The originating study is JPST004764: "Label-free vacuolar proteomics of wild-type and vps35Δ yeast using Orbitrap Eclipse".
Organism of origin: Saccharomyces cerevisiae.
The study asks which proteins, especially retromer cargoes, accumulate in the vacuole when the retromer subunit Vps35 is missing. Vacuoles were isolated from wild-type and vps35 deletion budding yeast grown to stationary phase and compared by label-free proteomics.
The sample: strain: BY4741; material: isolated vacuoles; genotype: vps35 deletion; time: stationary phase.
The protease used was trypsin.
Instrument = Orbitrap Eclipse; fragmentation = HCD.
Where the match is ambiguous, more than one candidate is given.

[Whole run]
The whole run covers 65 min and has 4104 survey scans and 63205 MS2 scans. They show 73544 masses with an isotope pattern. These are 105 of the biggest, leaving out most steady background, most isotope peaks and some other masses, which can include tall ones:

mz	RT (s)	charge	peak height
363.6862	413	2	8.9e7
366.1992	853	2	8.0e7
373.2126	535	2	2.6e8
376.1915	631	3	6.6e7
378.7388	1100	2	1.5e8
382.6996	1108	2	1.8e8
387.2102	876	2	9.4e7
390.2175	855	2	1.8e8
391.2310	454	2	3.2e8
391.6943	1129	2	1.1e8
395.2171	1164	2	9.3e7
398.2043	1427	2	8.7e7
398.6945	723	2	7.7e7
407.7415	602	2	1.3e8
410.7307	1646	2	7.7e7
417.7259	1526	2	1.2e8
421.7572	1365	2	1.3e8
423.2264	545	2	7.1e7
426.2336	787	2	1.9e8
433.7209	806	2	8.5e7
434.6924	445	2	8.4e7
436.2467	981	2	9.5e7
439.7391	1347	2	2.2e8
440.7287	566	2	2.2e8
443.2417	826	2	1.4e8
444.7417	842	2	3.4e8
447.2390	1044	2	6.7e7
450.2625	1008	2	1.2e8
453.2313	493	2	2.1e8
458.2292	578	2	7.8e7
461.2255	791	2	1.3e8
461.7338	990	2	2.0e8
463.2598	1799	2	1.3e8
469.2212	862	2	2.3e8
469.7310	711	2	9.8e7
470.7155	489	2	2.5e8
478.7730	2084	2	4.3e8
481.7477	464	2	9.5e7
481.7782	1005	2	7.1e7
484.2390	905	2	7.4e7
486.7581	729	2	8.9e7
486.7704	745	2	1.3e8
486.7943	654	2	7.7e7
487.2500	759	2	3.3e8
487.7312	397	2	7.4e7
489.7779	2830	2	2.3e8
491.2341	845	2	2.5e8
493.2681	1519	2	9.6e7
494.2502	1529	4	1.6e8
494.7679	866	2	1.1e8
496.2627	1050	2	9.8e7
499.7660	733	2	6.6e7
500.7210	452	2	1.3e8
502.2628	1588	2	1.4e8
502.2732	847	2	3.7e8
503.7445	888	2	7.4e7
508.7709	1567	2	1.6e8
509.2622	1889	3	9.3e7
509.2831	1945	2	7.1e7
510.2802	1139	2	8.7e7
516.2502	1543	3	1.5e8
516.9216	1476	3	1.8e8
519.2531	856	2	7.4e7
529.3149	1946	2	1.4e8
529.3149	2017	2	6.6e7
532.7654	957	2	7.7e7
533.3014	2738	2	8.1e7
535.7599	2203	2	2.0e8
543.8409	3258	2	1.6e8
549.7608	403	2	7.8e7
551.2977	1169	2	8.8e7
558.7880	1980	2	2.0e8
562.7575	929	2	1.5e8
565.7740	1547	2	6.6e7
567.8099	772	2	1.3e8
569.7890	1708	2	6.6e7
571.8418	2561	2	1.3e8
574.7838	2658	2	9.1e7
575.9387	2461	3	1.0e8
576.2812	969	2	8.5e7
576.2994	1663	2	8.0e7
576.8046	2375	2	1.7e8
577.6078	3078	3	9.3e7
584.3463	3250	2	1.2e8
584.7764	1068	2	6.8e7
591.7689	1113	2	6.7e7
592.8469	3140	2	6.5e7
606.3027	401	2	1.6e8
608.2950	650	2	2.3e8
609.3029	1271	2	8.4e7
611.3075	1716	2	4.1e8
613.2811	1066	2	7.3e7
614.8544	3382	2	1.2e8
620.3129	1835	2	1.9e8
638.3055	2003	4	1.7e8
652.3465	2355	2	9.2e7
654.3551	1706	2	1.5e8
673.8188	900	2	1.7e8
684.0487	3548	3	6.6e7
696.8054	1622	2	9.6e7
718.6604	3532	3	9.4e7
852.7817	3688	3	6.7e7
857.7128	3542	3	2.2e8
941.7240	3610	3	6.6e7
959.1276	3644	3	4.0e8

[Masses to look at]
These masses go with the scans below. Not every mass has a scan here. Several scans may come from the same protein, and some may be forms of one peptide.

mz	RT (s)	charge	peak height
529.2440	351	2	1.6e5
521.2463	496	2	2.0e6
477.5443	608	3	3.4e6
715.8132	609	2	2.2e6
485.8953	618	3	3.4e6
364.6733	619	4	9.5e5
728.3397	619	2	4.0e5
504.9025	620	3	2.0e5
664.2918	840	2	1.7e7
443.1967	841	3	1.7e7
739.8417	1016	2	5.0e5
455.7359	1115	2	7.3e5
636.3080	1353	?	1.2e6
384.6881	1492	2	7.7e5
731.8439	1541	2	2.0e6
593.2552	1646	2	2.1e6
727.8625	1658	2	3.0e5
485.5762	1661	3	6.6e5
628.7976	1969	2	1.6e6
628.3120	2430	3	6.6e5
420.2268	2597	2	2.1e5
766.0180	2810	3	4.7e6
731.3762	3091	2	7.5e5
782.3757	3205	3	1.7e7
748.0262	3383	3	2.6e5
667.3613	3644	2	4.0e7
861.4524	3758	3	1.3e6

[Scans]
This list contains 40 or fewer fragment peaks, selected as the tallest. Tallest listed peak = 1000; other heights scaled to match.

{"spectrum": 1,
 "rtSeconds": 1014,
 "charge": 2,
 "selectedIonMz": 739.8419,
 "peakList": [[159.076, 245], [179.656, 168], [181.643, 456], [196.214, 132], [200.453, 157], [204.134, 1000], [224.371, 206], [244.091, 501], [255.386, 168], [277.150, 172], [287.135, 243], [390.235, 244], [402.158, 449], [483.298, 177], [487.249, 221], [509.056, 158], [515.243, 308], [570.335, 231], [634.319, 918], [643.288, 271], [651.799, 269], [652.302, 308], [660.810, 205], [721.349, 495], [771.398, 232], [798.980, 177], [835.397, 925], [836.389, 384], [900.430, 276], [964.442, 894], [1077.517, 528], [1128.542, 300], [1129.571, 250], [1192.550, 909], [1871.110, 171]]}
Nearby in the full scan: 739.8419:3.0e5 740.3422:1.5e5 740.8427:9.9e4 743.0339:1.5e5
Interpretation: SAQDLENSPM[+15.9949]SVGK, probability 99%
Ion assignments: b2 (159.08), y2 (204.13), internal QD (244.09), b3 (287.14), y4 (390.24), b4 (402.16), a5 (487.25), b5 (515.24), y6 (634.32), y12-H2O++ (651.80), y12-NH3++ (652.30), y12++ (660.81), y7 (721.35), y8-CH4SO (771.40), y8 (835.40), y9 (964.44), y10 (1077.52), y11 (1192.55)

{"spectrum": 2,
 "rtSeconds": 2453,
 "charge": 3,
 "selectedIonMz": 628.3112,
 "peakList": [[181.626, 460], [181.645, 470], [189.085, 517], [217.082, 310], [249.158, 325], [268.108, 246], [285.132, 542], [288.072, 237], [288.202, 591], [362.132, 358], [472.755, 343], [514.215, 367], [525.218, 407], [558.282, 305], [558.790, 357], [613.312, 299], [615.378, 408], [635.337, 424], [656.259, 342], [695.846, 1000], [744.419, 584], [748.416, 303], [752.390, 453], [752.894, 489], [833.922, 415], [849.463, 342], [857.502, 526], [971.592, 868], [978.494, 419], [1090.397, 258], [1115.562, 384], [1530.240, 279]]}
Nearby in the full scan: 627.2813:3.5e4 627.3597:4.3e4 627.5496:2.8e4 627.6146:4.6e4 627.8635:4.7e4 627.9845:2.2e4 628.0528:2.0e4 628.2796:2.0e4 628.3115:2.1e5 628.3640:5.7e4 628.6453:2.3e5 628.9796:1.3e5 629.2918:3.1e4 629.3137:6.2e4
Interpretation: DTYIFQHETLSSLNSK, probability 99%
Ion assignments: a2 (189.09), b2 (217.08), b3-H2O (362.13), y10++ (558.28), y11-H2O++ (613.31), y6 (635.34), y12++ (695.85), y7 (748.42), y13++ (752.39), y13++ isotope (752.89), y14++ (833.92), y8 (849.46), y9 (978.49), y10 (1115.56)

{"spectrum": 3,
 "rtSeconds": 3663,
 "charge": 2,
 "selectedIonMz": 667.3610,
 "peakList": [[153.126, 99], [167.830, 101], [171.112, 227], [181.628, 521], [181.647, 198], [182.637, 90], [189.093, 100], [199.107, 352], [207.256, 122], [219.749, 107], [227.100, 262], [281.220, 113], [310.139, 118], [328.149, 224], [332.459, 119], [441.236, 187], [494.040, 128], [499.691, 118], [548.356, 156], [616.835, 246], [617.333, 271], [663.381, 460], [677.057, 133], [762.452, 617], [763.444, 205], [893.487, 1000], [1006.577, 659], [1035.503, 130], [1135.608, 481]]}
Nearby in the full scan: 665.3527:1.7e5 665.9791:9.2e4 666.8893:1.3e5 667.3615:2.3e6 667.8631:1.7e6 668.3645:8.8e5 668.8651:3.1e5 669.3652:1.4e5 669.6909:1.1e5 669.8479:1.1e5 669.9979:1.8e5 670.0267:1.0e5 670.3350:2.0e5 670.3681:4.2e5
Interpretation: TPELMVDFIIR, probability 99%
Ion assignments: a2 (171.11), b2 (199.11), internal PE (227.10), b3-H2O (310.14), b3 (328.15), b4 (441.24), y4 (548.36), y10++ (616.84), y10++ isotope (617.33), y5 (663.38), y6 (762.45), y7 (893.49), y8 (1006.58), y9 (1135.61)

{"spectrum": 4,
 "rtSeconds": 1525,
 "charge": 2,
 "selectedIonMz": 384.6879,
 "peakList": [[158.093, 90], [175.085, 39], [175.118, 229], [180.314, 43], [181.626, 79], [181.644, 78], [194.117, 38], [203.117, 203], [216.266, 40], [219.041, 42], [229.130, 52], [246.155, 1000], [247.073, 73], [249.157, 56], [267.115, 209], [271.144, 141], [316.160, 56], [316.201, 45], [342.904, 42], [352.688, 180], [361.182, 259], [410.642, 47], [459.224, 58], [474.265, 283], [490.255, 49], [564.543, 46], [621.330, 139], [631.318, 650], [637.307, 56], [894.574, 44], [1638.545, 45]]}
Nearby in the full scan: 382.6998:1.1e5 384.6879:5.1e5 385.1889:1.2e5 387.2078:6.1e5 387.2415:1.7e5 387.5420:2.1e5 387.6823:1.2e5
Interpretation: unassigned

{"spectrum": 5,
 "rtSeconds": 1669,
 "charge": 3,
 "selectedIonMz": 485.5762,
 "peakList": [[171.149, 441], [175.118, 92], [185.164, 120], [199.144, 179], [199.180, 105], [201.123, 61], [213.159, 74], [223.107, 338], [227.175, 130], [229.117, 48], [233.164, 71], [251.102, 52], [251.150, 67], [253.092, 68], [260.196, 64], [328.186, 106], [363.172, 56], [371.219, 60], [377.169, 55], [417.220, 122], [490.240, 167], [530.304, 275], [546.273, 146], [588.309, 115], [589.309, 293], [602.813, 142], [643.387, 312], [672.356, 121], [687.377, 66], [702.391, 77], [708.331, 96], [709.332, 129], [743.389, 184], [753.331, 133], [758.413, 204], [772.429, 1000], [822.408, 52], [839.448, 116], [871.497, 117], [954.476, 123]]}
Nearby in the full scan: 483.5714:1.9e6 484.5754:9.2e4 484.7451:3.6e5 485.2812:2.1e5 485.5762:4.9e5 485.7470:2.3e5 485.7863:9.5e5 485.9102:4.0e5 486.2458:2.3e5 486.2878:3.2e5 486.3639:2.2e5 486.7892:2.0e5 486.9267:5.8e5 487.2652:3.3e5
Interpretation: SYLHDHIVWER, probability 99%
Ion assignments: y1 (175.12), a2 (223.11), b2 (251.10), b6++ (377.17), y3 (490.24), y8++ (546.27), y4 (589.31), y9++ (602.81), y5 (702.39), b6 (753.33), y6 (839.45), y7 (954.48)

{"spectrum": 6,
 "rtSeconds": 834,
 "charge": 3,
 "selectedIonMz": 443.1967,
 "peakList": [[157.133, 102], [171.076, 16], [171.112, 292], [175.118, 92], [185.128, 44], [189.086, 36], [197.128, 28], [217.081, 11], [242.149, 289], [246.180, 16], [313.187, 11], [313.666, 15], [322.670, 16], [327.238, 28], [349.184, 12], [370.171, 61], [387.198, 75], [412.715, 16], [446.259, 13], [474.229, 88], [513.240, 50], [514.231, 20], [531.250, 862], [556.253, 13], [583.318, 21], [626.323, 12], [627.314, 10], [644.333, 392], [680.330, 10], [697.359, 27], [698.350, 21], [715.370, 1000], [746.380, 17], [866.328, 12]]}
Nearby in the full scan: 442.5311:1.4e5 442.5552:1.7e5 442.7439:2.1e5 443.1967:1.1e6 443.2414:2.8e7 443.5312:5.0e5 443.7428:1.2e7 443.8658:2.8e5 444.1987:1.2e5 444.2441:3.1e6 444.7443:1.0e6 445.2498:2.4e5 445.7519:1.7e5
Interpretation: SESDYYHAEVK, probability 90%
Ion assignments: a2 (189.09), b2 (217.08), y2 (246.18), y4 (446.26), y9++ (556.25), y5 (583.32), y6 (746.38)
Apparently also in the isolation window: AVALGSPDR [z=2] - b2 (171.11), y1 (175.12), b3 (242.15), y3 (387.20), y4 (474.23), y5 (531.25), y6 (644.33), y7 (715.37)

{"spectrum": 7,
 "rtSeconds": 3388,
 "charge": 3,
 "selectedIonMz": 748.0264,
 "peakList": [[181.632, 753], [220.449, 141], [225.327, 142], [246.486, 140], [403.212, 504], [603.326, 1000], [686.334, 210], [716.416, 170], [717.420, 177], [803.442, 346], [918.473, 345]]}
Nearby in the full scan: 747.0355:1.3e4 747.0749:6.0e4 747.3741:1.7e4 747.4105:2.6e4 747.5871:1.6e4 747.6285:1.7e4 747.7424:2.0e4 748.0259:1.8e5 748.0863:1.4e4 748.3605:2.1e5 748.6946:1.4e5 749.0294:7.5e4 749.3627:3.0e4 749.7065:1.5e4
Interpretation: KEEVAEFFGTDADSISLPMR, probability 90%
Ion assignments: y3 (403.21), y5 (603.33), b6 (686.33), y6 (716.42), y7 (803.44), y8 (918.47)

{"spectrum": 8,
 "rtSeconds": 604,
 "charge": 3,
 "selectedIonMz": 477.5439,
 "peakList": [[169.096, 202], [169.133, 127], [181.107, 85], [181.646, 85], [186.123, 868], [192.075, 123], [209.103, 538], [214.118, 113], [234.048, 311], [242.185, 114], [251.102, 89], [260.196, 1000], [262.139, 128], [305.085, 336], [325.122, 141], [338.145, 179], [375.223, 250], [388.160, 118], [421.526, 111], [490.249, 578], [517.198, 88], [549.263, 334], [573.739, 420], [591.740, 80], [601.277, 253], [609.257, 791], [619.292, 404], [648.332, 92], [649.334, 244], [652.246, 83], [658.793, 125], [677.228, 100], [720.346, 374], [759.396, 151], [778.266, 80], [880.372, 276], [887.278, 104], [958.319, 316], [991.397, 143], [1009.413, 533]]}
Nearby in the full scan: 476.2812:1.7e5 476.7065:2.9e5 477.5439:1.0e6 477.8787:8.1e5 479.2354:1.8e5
Interpretation: NVAHEC[+57.0215]TEDDLK, probability 99%
Ion assignments: internal AH-CO (181.11), a2 (186.12), internal AH (209.10), b2 (214.12), y2-H2O (242.19), y2 (260.20), internal AHE (338.15), y3 (375.22), y4 (490.25), y9++ (573.74), y5-H2O (601.28), y10++ (609.26), y5 (619.29), y11++ (658.79), y6 (720.35), y7 (880.37), y8-H2O (991.40), y8 (1009.41)

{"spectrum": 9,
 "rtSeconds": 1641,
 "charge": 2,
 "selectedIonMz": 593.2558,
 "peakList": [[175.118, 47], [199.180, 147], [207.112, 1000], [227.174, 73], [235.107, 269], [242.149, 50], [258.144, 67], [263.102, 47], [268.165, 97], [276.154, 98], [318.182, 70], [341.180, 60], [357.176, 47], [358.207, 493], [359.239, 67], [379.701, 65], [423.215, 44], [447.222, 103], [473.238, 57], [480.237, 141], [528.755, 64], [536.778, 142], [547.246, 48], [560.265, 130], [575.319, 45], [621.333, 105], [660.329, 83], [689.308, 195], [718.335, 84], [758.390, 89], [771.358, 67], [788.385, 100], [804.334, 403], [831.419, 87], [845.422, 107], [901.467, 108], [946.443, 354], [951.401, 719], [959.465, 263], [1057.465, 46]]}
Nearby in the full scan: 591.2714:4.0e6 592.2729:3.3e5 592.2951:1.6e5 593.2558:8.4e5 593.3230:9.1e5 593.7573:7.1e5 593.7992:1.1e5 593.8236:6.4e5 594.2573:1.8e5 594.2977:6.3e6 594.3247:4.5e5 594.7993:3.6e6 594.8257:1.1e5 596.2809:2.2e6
Interpretation: SFFDESDPNK, probability 99%
Ion assignments: a2 (207.11), b2 (235.11), internal FD (263.10), y3-NH3 (341.18), y3 (358.21), y4 (473.24), y5 (560.27), y6 (689.31), y7 (804.33), y8 (951.40)
Apparently also in the isolation window: ATLLQINGNDK [z=2] - y5 (547.25), y6 (660.33), y7 (788.39), y8 (901.47)

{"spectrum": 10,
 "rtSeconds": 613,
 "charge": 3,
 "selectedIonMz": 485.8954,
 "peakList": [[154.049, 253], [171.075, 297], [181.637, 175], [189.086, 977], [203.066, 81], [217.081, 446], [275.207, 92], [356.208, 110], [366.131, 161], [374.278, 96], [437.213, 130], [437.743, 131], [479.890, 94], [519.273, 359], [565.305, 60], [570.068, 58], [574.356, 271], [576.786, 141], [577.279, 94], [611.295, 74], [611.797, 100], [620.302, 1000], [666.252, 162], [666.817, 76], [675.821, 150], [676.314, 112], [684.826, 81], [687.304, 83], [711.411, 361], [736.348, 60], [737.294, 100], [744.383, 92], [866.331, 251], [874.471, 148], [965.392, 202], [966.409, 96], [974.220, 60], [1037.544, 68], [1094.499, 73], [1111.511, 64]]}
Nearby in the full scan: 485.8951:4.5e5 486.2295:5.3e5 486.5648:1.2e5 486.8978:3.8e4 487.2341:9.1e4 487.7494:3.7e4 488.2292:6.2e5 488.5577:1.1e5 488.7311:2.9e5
Relative to scan 6, this peptide measures about 128.10 Da heavier. The peaks in common include scan 6's b2. Shifted by that mass, divided by the ion's charge: scan 6's y2 to 374.28 (y3 here), y4 to 574.36 (y5 here), y5 to 711.41 (y6 here), y6 to 874.47 (y7 here), y9++ to 620.30 (y10++ here).
Interpretation: SESDYYHAEVKK, probability 99%
Ion assignments: a2 (189.09), internal SD (203.07), b2 (217.08), y2 (275.21), y6++ (356.21), internal SDY (366.13), y3 (374.28), internal HAEV (437.21), y7++ (437.74), prec-H2O+++ (479.89), y8++ (519.27), y5 (574.36), y9++ (576.79), y10-H2O++ (611.30), y10-NH3++ (611.80), y10++ (620.30), y11-H2O++ (675.82), y11-NH3++ (676.31), y11++ (684.83), y6 (711.41), y7 (874.47), y8 (1037.54)

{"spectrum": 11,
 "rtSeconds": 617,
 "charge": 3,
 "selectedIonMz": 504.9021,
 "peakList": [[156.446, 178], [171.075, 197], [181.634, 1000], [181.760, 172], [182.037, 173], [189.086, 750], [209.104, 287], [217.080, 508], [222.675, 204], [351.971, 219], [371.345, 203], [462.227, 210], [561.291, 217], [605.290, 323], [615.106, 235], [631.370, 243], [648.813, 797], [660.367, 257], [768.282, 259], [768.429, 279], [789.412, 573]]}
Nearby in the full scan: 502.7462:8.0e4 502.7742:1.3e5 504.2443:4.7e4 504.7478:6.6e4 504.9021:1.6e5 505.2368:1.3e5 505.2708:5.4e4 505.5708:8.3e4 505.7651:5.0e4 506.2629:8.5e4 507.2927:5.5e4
Interpretation: SESDYYHAEVK[+57.0215]K, probability 35%
Ion assignments: a2 (189.09), b2 (217.08), y9++ (605.29), y5 (631.37), y10++ (648.81), y6 (768.43)

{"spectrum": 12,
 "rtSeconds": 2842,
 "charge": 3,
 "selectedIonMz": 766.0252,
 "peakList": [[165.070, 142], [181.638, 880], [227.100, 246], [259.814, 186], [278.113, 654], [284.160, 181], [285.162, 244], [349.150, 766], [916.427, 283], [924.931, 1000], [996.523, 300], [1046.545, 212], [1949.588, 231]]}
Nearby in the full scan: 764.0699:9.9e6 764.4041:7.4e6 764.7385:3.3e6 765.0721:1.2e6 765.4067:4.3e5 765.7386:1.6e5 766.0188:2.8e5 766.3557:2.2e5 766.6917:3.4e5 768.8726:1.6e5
Interpretation: YNAVPEWQNHYLDYNELK, probability 60%
Ion assignments: b2 (278.11), b3 (349.15), y14-NH3++ (916.43), y14++ (924.93)

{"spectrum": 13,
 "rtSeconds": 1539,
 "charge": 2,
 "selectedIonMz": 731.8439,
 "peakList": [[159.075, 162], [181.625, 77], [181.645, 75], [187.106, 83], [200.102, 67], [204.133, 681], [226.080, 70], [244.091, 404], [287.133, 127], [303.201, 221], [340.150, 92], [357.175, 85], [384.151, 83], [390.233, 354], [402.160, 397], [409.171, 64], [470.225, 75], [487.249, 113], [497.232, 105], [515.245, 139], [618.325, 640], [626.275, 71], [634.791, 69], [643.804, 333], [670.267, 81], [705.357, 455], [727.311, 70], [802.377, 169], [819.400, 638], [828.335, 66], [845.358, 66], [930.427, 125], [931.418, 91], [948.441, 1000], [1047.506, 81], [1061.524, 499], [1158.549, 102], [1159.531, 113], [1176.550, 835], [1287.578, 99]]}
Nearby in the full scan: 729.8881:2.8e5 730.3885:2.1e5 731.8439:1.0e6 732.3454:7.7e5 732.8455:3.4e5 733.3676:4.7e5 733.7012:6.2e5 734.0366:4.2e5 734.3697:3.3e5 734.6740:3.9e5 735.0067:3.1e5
Relative to scan 1, this peptide measures about 16.00 Da lighter. The peaks in common include that scan's b2, b3, b4, b5, y2 and y4. Shifted by that mass: scan 1's y6 to 618.33, y7 to 705.36, y8 to 819.40, y9 to 948.44, y10 to 1061.52.
Interpretation: SAQDLENSPMSVGK, probability 99%
Ion assignments: b2 (159.08), y2-NH3 (187.11), internal AQ (200.10), y2 (204.13), internal QD (244.09), b3 (287.13), y3 (303.20), internal QDL (357.18), b4-H2O (384.15), y4 (390.23), b4 (402.16), a5 (487.25), b5-H2O (497.23), b5 (515.25), y6 (618.33), b6-H2O (626.28), y12-H2O++ (643.80), y7 (705.36), y8-NH3 (802.38), y8 (819.40), b8-NH3 (828.34), b8 (845.36), y9-H2O (930.43), y9-NH3 (931.42), y9 (948.44), y10 (1061.52), y11-H2O (1158.55), y11-NH3 (1159.53), y11 (1176.55), y12-NH3 (1287.58)

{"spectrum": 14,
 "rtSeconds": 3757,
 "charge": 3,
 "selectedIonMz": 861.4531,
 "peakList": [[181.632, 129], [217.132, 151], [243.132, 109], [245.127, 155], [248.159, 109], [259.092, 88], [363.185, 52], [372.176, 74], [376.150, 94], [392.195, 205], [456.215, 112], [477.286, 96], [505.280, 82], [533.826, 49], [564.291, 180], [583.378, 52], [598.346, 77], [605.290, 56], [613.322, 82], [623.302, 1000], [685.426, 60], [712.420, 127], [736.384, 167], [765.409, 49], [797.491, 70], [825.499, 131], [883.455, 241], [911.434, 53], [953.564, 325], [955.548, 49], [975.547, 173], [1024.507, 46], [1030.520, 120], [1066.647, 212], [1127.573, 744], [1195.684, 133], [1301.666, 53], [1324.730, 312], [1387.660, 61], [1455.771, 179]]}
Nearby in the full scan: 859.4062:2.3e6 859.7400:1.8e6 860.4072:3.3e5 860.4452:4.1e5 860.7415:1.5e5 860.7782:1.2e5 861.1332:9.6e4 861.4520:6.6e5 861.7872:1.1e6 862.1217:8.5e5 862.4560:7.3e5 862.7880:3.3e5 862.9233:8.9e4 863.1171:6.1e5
Interpretation: KLVLEELQLEEMPFFIPYDTK, probability 99%
Ion assignments: internal PF-CO (217.13), internal LE (243.13), internal PF (245.13), y2 (248.16), internal EE (259.09), y3 (363.19), internal LEE (372.18), internal PYD (376.15), internal PFF (392.20), b8++ (477.29), internal PFFI (505.28), b9++ (533.83), y9++ (564.29), b5 (583.38), b10++ (598.35), y5-H2O (605.29), y5 (623.30), b6 (712.42), y6 (736.38), b7 (825.50), y7 (883.46), b8 (953.56), y8 (1030.52), b9 (1066.65), y9 (1127.57), b10 (1195.68), b11 (1324.73), y11 (1387.66), b12 (1455.77)

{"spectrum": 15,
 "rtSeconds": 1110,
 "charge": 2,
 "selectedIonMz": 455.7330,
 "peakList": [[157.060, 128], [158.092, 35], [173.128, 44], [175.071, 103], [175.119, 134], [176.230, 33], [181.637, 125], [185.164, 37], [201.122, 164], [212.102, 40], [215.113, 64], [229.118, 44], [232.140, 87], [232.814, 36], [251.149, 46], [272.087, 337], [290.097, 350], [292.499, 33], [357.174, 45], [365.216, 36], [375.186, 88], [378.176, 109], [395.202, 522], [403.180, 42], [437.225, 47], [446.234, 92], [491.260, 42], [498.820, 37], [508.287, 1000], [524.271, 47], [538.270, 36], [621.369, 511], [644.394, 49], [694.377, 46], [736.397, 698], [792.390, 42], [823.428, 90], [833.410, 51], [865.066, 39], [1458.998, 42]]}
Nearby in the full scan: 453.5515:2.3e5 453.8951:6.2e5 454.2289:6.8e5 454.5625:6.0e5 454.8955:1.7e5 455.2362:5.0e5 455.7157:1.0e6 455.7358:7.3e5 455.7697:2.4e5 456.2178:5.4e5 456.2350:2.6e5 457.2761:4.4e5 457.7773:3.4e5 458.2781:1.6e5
Interpretation: SSDIIYGR, probability 99%
Ion assignments: b2-H2O (157.06), y1-NH3 (158.09), b2 (175.07), y1 (175.12), internal DI-CO (201.12), y2-NH3 (215.11), internal DI (229.12), y2 (232.14), b3-H2O (272.09), b3 (290.10), a4 (375.19), y3-NH3 (378.18), y3 (395.20), b4 (403.18), y4-NH3 (491.26), y4 (508.29), y5 (621.37), y6 (736.40), y7 (823.43)

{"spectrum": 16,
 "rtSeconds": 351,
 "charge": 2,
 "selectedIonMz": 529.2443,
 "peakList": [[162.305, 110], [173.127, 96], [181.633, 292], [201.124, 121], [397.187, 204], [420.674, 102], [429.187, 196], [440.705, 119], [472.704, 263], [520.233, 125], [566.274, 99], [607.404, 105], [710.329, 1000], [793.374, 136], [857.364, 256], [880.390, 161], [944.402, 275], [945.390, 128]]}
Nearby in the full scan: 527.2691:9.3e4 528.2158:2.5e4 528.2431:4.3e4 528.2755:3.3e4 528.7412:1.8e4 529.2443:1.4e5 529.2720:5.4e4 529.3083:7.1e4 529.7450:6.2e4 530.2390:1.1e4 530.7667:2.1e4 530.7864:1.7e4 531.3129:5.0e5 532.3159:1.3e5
Interpretation: LSM[+15.9949]GSGSSTSK, probability 90%
Ion assignments: a2 (173.13), b2 (201.12), y9-CH4SO++ (397.19), y9-NH3++ (420.67), y9++ (429.19), y10-CH4SO++ (440.71), y10++ (472.70), prec-H2O++ (520.23), y6 (566.27), y8 (710.33), y9-CH4SO (793.37), y9 (857.36), y10 (944.40)

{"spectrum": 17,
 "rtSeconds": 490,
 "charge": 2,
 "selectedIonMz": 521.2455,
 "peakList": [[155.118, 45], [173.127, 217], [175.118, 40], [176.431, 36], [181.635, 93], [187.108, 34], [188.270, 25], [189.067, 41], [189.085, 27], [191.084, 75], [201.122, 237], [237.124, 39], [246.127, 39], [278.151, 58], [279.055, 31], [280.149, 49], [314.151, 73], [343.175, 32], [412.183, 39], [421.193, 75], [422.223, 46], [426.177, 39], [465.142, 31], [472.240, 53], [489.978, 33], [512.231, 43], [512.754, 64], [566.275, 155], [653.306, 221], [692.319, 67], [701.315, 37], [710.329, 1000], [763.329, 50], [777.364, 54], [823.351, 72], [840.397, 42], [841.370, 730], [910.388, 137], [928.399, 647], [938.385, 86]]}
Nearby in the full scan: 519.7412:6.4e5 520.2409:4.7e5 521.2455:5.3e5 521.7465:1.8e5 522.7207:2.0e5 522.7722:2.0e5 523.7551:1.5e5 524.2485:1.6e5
Compared with scan 16, the neutral mass is about 16.00 Da lighter. Shared peaks include that scan's b2, y6 and y8. Shifted by that mass: that scan's y9 to 841.37, y10 to 928.40.
Interpretation: LSMGSGSSTSK, probability 99%
Ion assignments: a2 (173.13), internal MG (189.07), internal ST (189.09), b2 (201.12), y5-H2O++ (246.13), b3-H2O (314.15), y9-H2O++ (412.18), y4 (422.22), y6 (566.28), y7 (653.31), y8-H2O (692.32), y8 (710.33), y9-H2O (823.35), y9 (841.37), y10-H2O (910.39), y10 (928.40)

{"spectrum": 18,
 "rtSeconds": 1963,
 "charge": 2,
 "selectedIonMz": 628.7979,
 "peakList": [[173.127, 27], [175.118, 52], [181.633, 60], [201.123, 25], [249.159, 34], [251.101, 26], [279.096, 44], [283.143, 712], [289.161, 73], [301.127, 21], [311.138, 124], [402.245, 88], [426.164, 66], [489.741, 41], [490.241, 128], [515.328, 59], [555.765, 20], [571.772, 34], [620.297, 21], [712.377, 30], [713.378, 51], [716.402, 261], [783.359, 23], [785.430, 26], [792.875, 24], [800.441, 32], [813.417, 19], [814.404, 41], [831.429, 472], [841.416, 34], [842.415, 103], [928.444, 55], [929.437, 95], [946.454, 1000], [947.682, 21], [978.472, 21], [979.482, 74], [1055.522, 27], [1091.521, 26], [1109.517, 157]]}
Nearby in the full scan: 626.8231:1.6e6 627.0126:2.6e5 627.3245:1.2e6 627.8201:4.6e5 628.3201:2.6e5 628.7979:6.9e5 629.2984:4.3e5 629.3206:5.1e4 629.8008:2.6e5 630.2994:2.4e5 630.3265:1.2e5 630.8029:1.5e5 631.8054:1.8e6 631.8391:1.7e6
Interpretation: FYDN[+0.9840]SNLINR, probability 95%
Ion assignments: y1 (175.12), internal YD-CO (251.10), internal YD (279.10), a2 (283.14), y2 (289.16), b2 (311.14), y3 (402.25), b3 (426.16), y4 (515.33), y6 (716.40), y7-H2O (813.42), y7-NH3 (814.40), y7 (831.43), y8-H2O (928.44), y8-NH3 (929.44), y8 (946.45), y9 (1109.52)

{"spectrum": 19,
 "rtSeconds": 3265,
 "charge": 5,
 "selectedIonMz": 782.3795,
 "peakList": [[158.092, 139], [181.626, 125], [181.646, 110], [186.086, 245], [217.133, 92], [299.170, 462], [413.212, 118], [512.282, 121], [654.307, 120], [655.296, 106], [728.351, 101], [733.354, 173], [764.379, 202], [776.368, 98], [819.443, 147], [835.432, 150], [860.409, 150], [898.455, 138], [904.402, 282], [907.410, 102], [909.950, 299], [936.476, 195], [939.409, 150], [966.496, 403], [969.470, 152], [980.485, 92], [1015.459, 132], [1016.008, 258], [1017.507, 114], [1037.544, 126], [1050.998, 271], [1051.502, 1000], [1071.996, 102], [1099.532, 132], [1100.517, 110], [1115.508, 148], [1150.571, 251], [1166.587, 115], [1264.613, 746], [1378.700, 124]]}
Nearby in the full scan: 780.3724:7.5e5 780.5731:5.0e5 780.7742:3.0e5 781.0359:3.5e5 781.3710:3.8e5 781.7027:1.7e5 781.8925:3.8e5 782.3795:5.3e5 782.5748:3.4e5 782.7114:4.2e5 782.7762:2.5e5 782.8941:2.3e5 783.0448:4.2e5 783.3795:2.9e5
Interpretation: no confident match

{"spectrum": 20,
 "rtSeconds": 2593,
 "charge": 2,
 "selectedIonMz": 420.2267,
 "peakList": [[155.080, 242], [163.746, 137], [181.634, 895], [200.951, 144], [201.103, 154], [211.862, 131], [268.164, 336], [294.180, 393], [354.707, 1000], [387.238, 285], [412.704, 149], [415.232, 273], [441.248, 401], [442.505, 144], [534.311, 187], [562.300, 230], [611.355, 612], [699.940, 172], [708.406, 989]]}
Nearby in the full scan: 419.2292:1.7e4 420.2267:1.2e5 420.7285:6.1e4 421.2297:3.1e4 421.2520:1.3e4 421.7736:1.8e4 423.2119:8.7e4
Interpretation: MPGIFFK, probability 98%
Ion assignments: internal PG (155.08), a2 (201.10), internal PGI (268.16), y2 (294.18), y6++ (354.71), internal PGIF (415.23), y3 (441.25), internal PGIFF (562.30), y5 (611.36), y6 (708.41)

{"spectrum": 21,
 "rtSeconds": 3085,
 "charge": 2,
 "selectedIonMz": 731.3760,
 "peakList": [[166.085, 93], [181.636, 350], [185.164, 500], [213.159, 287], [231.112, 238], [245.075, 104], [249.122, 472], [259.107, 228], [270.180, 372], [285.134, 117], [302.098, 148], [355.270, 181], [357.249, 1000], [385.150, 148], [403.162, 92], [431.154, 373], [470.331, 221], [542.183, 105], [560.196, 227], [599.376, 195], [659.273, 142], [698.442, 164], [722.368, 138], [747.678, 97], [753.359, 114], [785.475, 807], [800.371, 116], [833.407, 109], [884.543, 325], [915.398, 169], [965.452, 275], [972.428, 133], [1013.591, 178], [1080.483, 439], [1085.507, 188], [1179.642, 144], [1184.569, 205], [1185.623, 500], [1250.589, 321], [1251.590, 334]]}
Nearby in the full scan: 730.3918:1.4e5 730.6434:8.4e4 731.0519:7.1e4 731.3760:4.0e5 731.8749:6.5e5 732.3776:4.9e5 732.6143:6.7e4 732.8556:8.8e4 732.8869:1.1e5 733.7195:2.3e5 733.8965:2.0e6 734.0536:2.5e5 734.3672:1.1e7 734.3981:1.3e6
Interpretation: EFGDEVSVEIPIK, probability 99%
Ion assignments: internal DE (245.08), a2 (249.12), b2-H2O (259.11), internal GDE (302.10), y3 (357.25), b4-H2O (431.15), y4 (470.33), b5-H2O (560.20), y5 (599.38), b6-H2O (659.27), y6 (698.44), prec-H2O++ (722.37), y7 (785.48), y8 (884.54), y9 (1013.59), y11 (1185.62)

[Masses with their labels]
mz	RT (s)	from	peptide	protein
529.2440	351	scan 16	LSM[+15.9949]GSGSSTSK	CCC1
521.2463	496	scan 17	LSMGSGSSTSK	CCC1
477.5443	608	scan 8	NVAHEC[+57.0215]TEDDLK	SBP1
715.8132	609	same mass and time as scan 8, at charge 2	NVAHEC[+57.0215]TEDDLK	SBP1
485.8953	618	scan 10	SESDYYHAEVKK	CCC1
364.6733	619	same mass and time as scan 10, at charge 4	SESDYYHAEVKK	CCC1
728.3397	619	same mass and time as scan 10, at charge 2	SESDYYHAEVKK	CCC1
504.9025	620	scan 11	SESDYYHAEVK[+57.0215]K (only a guess)	CCC1, if the peptide is right
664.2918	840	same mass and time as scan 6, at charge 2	SESDYYHAEVK	CCC1
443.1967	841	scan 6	SESDYYHAEVK	CCC1
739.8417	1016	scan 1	SAQDLENSPM[+15.9949]SVGK	CCC1
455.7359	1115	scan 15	SSDIIYGR	CCC1
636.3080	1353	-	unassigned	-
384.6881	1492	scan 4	unassigned	-
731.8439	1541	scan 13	SAQDLENSPMSVGK	CCC1
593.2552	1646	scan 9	SFFDESDPNK	ERV41
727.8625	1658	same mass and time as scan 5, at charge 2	SYLHDHIVWER	PHO87 (or a close relative)
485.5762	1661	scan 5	SYLHDHIVWER	PHO87 (or a close relative)
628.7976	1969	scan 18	FYDN[+0.9840]SNLINR	CCC1
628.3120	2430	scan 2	DTYIFQHETLSSLNSK	PHO87
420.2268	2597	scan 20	MPGIFFK	ERV41
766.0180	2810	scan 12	YNAVPEWQNHYLDYNELK (uncertain)	PHO87, if the peptide is right
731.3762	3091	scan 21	EFGDEVSVEIPIK	SBP1
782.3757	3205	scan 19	unassigned	-
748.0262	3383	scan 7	KEEVAEFFGTDADSISLPMR	SBP1
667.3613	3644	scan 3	TPELMVDFIIR	CCC1
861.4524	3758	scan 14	KLVLEELQLEEMPFFIPYDTK	ERV41

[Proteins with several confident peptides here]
- Scans 1, 3, 6, 10, 13, 15, 16, 17 and 18: 7 peptides of Protein CCC1 (CCC1, P47818). These scans cover residues 52-59, 61-74, 156-167, 172-181, 209-219 and 285-295 of its 322 residues. Scan 11 may belong here too.
- Scans 2 and 5: 2 peptides of Inorganic phosphate transporter PHO87 (PHO87, P25360). These scans cover residues 341-356 and 383-393 of its 923 residues. 1 of the peptides could also come from a close relative. Scan 12 may belong here too.
- Scans 7, 8 and 21: 3 peptides of Single-stranded nucleic acid-binding protein (SBP1, P10080). These scans cover residues 43-54, 60-72 and 199-218 of its 294 residues.
- Scans 9, 14 and 20: 3 peptides of ER-derived vesicles protein ERV41 (ERV41, Q04651). These scans cover residues 92-112, 144-153 and 276-282 of its 352 residues.